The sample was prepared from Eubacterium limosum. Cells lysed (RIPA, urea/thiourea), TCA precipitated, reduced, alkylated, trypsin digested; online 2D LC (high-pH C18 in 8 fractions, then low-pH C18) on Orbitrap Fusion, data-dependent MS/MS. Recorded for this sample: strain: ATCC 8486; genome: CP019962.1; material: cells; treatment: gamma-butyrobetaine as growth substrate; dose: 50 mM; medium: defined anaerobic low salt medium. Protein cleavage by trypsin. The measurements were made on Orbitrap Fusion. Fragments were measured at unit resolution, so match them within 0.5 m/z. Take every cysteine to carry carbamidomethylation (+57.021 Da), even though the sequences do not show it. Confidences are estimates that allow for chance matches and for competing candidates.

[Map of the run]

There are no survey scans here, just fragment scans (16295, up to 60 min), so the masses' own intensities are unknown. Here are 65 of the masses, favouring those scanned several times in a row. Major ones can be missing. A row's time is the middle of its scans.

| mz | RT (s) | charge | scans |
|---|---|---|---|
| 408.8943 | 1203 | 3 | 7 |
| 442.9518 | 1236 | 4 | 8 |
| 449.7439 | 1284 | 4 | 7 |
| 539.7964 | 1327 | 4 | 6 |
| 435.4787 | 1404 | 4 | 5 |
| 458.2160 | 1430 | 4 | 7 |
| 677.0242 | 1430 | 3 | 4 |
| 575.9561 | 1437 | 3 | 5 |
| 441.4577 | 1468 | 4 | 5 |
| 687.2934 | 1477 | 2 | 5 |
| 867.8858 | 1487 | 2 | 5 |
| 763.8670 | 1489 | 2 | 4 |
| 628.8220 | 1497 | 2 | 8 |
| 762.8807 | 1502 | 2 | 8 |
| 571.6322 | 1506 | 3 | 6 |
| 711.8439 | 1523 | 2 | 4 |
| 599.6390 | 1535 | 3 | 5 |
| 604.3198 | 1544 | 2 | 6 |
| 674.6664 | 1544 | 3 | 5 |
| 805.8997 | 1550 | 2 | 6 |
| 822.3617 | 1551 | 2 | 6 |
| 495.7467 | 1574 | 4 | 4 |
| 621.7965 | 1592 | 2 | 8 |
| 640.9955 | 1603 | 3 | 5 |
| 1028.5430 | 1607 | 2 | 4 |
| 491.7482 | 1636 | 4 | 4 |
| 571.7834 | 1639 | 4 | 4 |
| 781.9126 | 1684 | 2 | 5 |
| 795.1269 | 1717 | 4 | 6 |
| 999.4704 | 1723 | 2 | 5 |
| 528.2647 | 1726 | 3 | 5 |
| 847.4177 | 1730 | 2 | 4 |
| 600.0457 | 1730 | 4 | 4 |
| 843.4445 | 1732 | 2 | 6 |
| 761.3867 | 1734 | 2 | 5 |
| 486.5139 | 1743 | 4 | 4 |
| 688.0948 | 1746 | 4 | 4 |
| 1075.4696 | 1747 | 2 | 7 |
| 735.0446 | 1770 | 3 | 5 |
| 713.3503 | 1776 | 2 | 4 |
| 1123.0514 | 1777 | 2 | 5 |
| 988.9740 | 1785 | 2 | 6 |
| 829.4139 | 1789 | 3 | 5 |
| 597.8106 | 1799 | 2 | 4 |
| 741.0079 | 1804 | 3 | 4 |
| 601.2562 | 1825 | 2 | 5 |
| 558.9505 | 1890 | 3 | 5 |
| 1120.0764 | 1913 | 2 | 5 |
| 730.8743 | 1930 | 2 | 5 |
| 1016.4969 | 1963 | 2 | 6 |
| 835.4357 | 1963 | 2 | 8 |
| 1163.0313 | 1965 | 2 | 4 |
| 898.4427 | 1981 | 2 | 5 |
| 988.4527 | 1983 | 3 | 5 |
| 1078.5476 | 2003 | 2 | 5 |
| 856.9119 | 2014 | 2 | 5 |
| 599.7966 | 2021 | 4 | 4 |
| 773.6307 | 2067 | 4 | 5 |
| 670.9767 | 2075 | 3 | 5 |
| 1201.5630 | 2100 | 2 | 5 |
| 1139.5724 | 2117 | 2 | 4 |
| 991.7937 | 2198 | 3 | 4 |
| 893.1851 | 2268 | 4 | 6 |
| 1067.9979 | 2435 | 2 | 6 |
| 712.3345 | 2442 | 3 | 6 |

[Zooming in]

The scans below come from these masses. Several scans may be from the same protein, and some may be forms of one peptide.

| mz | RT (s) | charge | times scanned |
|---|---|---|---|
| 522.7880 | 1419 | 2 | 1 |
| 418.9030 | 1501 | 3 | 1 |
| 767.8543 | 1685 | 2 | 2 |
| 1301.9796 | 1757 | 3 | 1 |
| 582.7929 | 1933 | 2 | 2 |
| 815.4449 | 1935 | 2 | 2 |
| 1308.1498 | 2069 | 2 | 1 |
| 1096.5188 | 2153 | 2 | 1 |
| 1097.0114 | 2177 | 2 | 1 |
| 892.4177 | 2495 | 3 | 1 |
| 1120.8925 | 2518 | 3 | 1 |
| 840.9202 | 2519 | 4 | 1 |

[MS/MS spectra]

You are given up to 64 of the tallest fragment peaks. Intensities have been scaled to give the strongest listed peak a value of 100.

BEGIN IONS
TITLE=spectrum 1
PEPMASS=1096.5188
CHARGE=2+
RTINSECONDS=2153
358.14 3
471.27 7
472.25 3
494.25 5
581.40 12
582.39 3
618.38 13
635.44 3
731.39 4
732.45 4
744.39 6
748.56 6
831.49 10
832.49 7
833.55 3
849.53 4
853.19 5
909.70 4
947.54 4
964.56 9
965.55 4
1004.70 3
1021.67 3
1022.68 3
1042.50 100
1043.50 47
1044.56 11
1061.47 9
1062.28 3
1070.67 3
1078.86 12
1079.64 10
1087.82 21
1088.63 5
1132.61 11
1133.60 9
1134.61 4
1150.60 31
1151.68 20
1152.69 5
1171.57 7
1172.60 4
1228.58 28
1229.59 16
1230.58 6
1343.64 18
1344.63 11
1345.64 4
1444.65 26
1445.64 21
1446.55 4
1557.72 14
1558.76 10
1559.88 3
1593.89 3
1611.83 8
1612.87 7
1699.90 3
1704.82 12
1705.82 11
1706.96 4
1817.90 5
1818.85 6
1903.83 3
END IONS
Candidate sequences:
1. QFVIFLTDGEPNSYSGFDR, 99%
Protein: VWA domain-containing protein (B2M23_09145, A0AAC9W357)
What each peak is: {"494.25": "y4", "581.40": "y5", "744.39": "y6", "1042.50": "y9", "1171.57": "y10", "1228.58": "y11", "1343.64": "y12", "1444.65": "y13", "1557.72": "y14", "1704.82": "y15", "1817.90": "y16", "909.70": "y16^2+", "635.44": "b5", "748.56": "b6", "849.53": "b7", "964.56": "b8", "1021.67": "b9", "1150.60": "b10", "1611.83": "b14", "358.14": "b3-NH3", "471.27": "b4-NH3", "618.38": "b5-NH3", "731.39": "b6-NH3", "947.54": "b8-NH3", "1004.70": "b9-NH3", "1132.61": "b10-H2O", "1593.89": "b14-H2O", "831.49": "b7-H2O or y7", "1087.82": "precursor-H2O^2+", "472.25": "b4-NH3 M+1", "582.39": "y5 M+1", "965.55": "b8 M+1", "1043.50": "y9 M+1", "1151.68": "b10 M+1", "1172.60": "y10 M+1", "1229.59": "y11 M+1", "1344.63": "y12 M+1", "1445.64": "y13 M+1", "1558.76": "y14 M+1", "1612.87": "b14 M+1", "1705.82": "y15 M+1", "1818.85": "y16 M+1"}

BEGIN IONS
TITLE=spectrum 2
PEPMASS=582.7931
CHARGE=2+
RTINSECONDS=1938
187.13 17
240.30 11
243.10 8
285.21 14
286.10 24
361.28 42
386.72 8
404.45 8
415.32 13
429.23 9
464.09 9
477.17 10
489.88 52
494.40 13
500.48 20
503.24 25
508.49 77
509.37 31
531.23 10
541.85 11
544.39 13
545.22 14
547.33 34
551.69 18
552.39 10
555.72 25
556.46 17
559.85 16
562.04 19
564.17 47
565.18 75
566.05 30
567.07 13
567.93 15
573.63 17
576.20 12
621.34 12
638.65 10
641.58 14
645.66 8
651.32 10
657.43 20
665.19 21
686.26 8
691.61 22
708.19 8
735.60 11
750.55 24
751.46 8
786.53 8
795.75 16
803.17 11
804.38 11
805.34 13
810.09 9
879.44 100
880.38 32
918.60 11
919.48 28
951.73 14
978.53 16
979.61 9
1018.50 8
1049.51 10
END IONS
Candidate sequences: unknown

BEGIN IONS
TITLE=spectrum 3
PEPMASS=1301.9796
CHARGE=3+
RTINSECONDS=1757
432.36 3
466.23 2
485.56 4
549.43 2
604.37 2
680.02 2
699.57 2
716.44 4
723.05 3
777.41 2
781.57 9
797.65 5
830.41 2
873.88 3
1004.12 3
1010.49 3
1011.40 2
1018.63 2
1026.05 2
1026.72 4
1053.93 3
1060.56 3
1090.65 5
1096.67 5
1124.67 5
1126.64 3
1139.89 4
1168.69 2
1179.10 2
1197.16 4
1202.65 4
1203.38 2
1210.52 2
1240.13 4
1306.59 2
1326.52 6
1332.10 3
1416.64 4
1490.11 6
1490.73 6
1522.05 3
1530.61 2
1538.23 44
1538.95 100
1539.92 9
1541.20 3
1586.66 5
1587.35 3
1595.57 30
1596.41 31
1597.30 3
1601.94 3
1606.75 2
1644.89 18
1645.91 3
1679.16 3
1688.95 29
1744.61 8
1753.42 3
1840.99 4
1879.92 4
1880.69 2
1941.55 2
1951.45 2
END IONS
Candidate sequences:
1. LSVTQSVNPPTEASTNSSSGNVSVAGDSLSGQYTVHVVK, 90%
Protein: VWA domain-containing protein (B2M23_09145, A0AAC9W357)
What each peak is: {"830.41": "y16^2+", "1139.89": "y23^2+", "1538.23": "y31^2+", "1595.57": "y32^2+", "1644.89": "y33^2+", "1124.67": "b11", "1306.59": "b13-H2O"}

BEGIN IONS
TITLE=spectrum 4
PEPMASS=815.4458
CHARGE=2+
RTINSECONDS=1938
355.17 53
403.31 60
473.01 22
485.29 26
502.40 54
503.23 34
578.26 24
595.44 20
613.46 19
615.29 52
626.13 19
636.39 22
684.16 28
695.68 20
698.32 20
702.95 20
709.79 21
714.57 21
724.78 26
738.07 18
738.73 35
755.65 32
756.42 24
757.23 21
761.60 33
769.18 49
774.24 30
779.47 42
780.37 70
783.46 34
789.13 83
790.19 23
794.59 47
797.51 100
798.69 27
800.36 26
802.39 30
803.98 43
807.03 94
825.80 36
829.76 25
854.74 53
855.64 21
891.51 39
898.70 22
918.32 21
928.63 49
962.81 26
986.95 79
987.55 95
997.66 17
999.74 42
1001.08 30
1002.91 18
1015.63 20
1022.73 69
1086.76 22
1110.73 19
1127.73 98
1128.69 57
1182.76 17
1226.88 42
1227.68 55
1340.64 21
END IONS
Candidate sequences:
1. ASSSAVGAADVVLVIDR, 99%
Protein: VWA domain-containing protein (B2M23_09145, A0AAC9W357)
What each peak is: {"403.31": "y3", "502.40": "y4", "714.57": "y6", "928.63": "y8", "999.74": "y9", "1127.73": "y11", "1226.88": "y12", "1015.63": "b12", "1227.68": "b14", "684.16": "y14-H2O^2+", "485.29": "b6-H2O", "613.46": "b8-H2O", "997.66": "b12-H2O", "1110.73": "y11-NH3 or b13-H2O"}

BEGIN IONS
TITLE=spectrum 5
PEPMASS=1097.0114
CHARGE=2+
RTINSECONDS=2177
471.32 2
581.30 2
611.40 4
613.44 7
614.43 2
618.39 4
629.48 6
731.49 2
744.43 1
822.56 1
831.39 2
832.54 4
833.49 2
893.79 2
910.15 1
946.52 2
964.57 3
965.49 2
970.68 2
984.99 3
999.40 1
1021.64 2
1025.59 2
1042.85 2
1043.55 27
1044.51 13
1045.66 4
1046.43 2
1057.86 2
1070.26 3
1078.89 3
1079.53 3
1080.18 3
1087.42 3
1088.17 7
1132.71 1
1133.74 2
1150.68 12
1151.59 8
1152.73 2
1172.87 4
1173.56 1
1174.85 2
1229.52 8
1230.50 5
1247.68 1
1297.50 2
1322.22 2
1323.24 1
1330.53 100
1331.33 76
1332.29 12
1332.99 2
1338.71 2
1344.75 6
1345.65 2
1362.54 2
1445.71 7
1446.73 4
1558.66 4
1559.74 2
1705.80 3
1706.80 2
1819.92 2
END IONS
Candidate sequences:
1. QFVIFLTDGEPN[+0.9840]SYSGFDR, 98%
Protein: VWA domain-containing protein (B2M23_09145, A0AAC9W357)
What each peak is: {"1043.55": "y9", "1445.71": "y13", "1558.66": "y14", "1705.80": "y15", "964.57": "b8", "1150.68": "b10", "618.39": "b5-NH3", "832.54": "b7-NH3", "1088.17": "precursor-H2O^2+", "833.49": "b7-NH3 M+1", "965.49": "b8 M+1", "1044.51": "y9 M+1", "1151.59": "b10 M+1", "1446.73": "y13 M+1", "1559.74": "y14 M+1", "1706.80": "y15 M+1"}

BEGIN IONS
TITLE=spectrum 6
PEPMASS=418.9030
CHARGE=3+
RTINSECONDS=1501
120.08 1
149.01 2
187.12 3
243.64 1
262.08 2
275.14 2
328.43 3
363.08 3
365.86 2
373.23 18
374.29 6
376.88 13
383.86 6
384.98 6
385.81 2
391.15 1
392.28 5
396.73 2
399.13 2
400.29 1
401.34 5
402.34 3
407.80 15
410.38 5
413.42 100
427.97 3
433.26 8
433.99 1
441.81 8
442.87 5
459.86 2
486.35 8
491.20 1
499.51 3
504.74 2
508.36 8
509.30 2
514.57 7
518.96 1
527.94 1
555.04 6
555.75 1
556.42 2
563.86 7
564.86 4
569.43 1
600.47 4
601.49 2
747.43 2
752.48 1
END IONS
Candidate sequences:
1. KELHFNLPTR, 99%
Protein: Secondary thiamine-phosphate synthase enzyme (B2M23_17430, A0AAC9QWS2)
What each peak is: {"373.23": "y3", "187.12": "y3^2+", "486.35": "y4", "600.47": "y5", "499.51": "y8^2+", "563.86": "y9^2+", "508.36": "b4", "328.43": "b5^2+", "441.81": "b7^2+", "509.30": "b4 M+1", "601.49": "y5 M+1"}

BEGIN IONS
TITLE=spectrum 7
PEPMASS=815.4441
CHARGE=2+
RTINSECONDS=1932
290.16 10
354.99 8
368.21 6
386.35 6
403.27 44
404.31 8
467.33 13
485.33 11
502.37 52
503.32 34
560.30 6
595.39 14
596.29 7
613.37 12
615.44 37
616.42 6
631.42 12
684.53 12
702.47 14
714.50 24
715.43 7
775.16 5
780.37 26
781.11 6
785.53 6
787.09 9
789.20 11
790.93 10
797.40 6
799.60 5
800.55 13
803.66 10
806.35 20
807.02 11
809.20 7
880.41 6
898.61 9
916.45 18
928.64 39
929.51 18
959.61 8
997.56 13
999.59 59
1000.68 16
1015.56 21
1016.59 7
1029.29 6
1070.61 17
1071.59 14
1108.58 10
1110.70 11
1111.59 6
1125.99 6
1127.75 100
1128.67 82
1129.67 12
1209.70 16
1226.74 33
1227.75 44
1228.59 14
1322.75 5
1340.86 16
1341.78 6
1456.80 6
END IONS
Same precursor as scan 4 and at about the same time. Shared peaks include that scan's b14, y3, y4, y6, y8, y9, y11 and y12.
Candidate sequences:
1. ASSSAVGAADVVLVIDR, 99%
Protein: VWA domain-containing protein (B2M23_09145, A0AAC9W357)
What each peak is: {"290.16": "y2", "403.27": "y3", "502.37": "y4", "615.44": "y5", "714.50": "y6", "928.64": "y8", "999.59": "y9", "1070.61": "y10", "1127.75": "y11", "1226.74": "y12", "560.30": "b7", "631.42": "b8", "702.47": "b9", "916.45": "b11", "1015.56": "b12", "1227.75": "b14", "1340.86": "b15", "613.37": "b8-H2O", "997.56": "b12-H2O", "1322.75": "b15-H2O", "485.33": "b6-H2O or y4-NH3", "1110.70": "y11-NH3 or b13-H2O", "1209.70": "b14-H2O or y12-NH3", "806.35": "precursor-H2O^2+", "616.42": "y5 M+1", "715.43": "y6 M+1", "929.51": "y8 M+1", "1000.68": "y9 M+1", "1016.59": "b12 M+1", "1071.59": "y10 M+1", "1228.59": "b14 M+1", "1341.78": "b15 M+1"}

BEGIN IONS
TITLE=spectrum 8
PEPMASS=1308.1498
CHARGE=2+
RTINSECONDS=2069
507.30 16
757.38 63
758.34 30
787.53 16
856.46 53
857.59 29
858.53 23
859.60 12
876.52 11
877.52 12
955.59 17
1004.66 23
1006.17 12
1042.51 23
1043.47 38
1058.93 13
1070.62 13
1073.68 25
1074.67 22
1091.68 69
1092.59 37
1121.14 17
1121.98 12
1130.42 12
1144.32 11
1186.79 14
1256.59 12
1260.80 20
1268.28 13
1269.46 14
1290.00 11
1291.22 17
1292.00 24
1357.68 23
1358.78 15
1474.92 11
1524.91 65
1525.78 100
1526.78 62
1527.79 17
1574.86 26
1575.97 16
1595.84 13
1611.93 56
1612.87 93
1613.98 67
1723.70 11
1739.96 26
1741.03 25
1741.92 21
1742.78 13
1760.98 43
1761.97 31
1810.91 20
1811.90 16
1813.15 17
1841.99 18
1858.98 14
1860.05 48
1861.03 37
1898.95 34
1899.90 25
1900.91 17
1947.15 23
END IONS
Candidate sequences:
1. DFITQLSAQSPASQVSVVSYASDSK, 99%
Protein: VWA domain-containing protein (B2M23_09145, A0AAC9W357)
What each peak is: {"507.30": "y5", "757.38": "y7", "856.46": "y8", "955.59": "y9", "1042.51": "y10", "1524.91": "y15", "1611.93": "y16", "1739.96": "y17", "1810.91": "y18", "1006.17": "y20^2+", "876.52": "b8", "1004.66": "b9", "1091.68": "b10", "1474.92": "b14", "1858.98": "b18", "787.53": "b7-H2O", "1073.68": "b10-H2O", "1841.99": "b18-NH3", "758.34": "y7 M+1", "857.59": "y8 M+1", "1092.59": "b10 M+1", "1741.03": "y17 M+1", "1811.90": "y18 M+1"}

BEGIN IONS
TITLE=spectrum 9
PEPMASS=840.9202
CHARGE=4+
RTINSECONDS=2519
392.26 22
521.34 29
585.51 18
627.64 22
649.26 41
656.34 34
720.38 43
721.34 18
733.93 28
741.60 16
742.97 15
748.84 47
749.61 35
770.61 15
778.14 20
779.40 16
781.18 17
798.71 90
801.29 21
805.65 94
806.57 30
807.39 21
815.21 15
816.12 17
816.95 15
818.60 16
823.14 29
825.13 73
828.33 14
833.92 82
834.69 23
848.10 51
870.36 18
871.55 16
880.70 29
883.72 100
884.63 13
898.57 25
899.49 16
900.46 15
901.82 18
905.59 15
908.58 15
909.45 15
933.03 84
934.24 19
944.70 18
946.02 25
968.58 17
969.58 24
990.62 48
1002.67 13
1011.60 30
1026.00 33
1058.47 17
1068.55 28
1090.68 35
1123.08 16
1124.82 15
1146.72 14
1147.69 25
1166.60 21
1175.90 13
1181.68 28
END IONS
Candidate sequences:
1. IVVDTVAAELGLDEAVVGDLAYNAELAQEGCR, 90%
Protein: Beta-lactamase-related domain-containing protein (B2M23_00515, A0AAC9W1Q7)
What each peak is: {"392.26": "y3", "521.34": "y4", "649.26": "y5", "720.38": "y6", "805.65": "y14^2+", "833.92": "y15^2+", "883.72": "y16^2+", "933.03": "y17^2+", "968.58": "y18^2+", "1090.68": "y20^2+", "1175.90": "y22^2+", "898.57": "b9", "1011.60": "b10", "1068.55": "b11", "1181.68": "b12", "798.71": "b16^2+", "848.10": "b17^2+", "990.62": "b20^2+", "1026.00": "b21^2+", "721.34": "y6 M+1", "899.49": "b9 M+1"}

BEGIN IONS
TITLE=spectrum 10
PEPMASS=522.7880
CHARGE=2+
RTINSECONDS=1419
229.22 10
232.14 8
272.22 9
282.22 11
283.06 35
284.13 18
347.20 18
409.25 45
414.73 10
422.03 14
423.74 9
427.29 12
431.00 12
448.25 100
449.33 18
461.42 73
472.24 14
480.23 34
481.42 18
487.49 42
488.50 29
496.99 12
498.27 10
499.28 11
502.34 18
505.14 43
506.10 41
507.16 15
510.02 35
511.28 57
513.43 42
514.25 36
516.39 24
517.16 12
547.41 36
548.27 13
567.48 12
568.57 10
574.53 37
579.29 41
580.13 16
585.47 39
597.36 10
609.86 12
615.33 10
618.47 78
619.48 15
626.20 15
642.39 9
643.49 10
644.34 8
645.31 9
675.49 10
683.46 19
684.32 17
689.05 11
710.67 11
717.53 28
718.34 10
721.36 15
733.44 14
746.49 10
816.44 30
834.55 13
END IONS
Candidate sequences:
1. EVVVAVTDGR, 99%
Protein: Secondary thiamine-phosphate synthase enzyme (B2M23_17430, A0AAC9QWS2)
What each peak is: {"232.14": "y2", "347.20": "y3", "448.25": "y4", "547.41": "y5", "618.47": "y6", "717.53": "y7", "816.44": "y8", "229.22": "b2", "427.29": "b4", "449.33": "y4 M+1", "548.27": "y5 M+1", "619.48": "y6 M+1", "718.34": "y7 M+1"}

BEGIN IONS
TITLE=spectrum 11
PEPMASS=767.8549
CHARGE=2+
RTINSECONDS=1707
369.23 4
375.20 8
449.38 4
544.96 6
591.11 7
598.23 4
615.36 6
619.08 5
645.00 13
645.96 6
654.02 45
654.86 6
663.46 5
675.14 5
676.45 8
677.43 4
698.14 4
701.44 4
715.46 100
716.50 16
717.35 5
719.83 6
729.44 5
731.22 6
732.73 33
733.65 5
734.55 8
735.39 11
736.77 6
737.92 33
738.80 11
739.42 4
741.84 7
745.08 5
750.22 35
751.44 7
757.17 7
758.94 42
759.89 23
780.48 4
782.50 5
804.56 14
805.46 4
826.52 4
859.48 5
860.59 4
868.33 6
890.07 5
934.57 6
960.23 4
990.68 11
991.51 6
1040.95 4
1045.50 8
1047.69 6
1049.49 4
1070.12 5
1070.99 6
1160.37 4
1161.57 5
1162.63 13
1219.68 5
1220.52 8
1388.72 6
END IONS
Candidate sequences:
1. DLSGN[+0.9840]GWQDSVEVK, 98%
Protein: VWA domain-containing protein (B2M23_09145, A0AAC9W357)
What each peak is: {"375.20": "y3", "676.45": "y6", "804.56": "y7", "990.68": "y8", "1047.69": "y9", "1162.63": "y10", "1219.68": "y11", "654.02": "y12^2+", "859.48": "b8", "1388.72": "b13", "645.00": "y12-H2O^2+", "758.94": "precursor-H2O^2+", "677.43": "y6 M+1", "805.46": "y7 M+1", "991.51": "y8 M+1"}

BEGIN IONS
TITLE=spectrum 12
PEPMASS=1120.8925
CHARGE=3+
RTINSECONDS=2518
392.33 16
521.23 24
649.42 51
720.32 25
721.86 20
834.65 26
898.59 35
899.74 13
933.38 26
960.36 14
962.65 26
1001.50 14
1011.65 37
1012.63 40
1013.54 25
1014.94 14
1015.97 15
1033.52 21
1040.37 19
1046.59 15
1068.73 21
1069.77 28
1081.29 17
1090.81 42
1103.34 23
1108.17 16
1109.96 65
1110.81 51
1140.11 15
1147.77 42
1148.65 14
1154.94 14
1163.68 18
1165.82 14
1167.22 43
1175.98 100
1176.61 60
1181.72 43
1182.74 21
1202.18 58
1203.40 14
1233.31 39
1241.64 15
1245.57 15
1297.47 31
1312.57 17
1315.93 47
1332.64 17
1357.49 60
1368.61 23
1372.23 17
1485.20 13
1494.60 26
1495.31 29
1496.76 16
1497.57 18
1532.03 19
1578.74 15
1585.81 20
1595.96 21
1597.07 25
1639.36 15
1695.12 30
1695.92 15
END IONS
The same neutral mass as scan 9, in a different charge state and at about the same time. Shared peaks include scan 9's b12, y3, y4, y5, y6, y17^2+, y20^2+ and y22^2+.
Candidate sequences:
1. IVVDTVAAELGLDEAVVGDLAYNAELAQEGCR, 90%
Protein: Beta-lactamase-related domain-containing protein (B2M23_00515, A0AAC9W1Q7)
What each peak is: {"392.33": "y3", "521.23": "y4", "649.42": "y5", "720.32": "y6", "962.65": "y8", "1033.52": "y9", "1494.60": "y13", "933.38": "y17^2+", "1090.81": "y20^2+", "1175.98": "y22^2+", "898.59": "b9", "1011.65": "b10", "1068.73": "b11", "1181.72": "b12", "1496.76": "b15", "1595.96": "b16", "1695.12": "b17", "1485.20": "b29^2+", "1163.68": "b12-H2O", "1312.57": "b26-H2O^2+", "899.74": "b9 M+1", "1182.74": "b12 M+1", "1497.57": "b15 M+1", "1597.07": "b16 M+1", "1695.92": "b17 M+1"}

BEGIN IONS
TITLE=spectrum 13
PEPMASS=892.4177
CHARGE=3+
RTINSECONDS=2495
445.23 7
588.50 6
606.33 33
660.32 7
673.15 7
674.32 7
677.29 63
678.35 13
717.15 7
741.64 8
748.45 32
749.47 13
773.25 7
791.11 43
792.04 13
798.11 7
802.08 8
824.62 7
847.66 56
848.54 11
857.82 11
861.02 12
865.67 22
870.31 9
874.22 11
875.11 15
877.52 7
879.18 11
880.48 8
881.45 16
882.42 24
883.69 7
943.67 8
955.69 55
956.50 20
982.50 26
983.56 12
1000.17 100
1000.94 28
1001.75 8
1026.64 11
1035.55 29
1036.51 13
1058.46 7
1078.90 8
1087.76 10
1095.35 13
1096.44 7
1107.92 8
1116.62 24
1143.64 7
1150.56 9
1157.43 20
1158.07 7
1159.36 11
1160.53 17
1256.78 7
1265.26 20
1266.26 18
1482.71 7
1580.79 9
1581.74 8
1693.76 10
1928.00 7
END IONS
Candidate sequences:
1. DELSGPVQDTFYEVISFAANEDTK, 90%
Protein: VWA domain-containing protein (B2M23_09145, A0AAC9W357)
What each peak is: {"606.33": "y5", "677.29": "y6", "748.45": "y7", "982.50": "y9", "1095.35": "y10", "1087.76": "y19^2+", "1159.36": "y21^2+", "445.23": "b4", "741.64": "b13^2+", "1580.79": "b14", "791.11": "b14^2+", "1693.76": "b15", "847.66": "b15^2+", "1928.00": "b17", "1000.17": "b18^2+", "1035.55": "b19^2+", "1157.43": "b21^2+", "1265.26": "b23^2+", "588.50": "y5-H2O", "660.32": "y6-NH3", "877.52": "y8-H2O", "1150.56": "y21-H2O^2+", "955.69": "b17-H2O^2+", "1026.64": "b19-H2O^2+", "678.35": "y6 M+1", "749.47": "y7 M+1", "983.56": "y9 M+1", "1096.44": "y10 M+1", "1581.74": "b14 M+1"}

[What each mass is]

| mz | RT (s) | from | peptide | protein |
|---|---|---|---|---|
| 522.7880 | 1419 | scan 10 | EVVVAVTDGR | Secondary thiamine-phosphate synthase enzyme (A0AAC9QWS2) |
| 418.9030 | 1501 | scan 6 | KELHFNLPTR | Secondary thiamine-phosphate synthase enzyme (A0AAC9QWS2) |
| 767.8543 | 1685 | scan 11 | DLSGN[+0.9840]GWQDSVEVK | VWA domain-containing protein (A0AAC9W357) |
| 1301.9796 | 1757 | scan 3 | LSVTQSVNPPTEASTNSSSGNVSVAGDSLSGQYTVHVVK | VWA domain-containing protein (A0AAC9W357) |
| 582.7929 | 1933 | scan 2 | not assigned | - |
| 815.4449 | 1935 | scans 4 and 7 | ASSSAVGAADVVLVIDR | VWA domain-containing protein (A0AAC9W357) |
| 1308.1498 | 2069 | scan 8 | DFITQLSAQSPASQVSVVSYASDSK | VWA domain-containing protein (A0AAC9W357) |
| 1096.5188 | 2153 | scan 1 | QFVIFLTDGEPNSYSGFDR | VWA domain-containing protein (A0AAC9W357) |
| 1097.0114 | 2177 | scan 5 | QFVIFLTDGEPN[+0.9840]SYSGFDR | VWA domain-containing protein (A0AAC9W357) |
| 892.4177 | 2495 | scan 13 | DELSGPVQDTFYEVISFAANEDTK | VWA domain-containing protein (A0AAC9W357) |
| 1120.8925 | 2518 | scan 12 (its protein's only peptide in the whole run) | IVVDTVAAELGLDEAVVGDLAYNAELAQEGCR | Beta-lactamase-related domain-containing protein (A0AAC9W1Q7) (rests on one peptide) |
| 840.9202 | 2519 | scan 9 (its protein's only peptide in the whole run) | IVVDTVAAELGLDEAVVGDLAYNAELAQEGCR | Beta-lactamase-related domain-containing protein (A0AAC9W1Q7) (rests on one peptide) |

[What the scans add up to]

- Scans 1, 3, 4, 5, 7, 8, 11 and 13: 6 peptides of VWA domain-containing protein (B2M23_09145, A0AAC9W357). These scans cover residues 66-82, 107-131, 183-201, 349-362, 486-524 and 557-580 of its 687 residues.
- Scans 6 and 10: 2 peptides of Secondary thiamine-phosphate synthase enzyme (B2M23_17430, A0AAC9QWS2). These scans cover residues 6-15 and 100-109 of its 138 residues.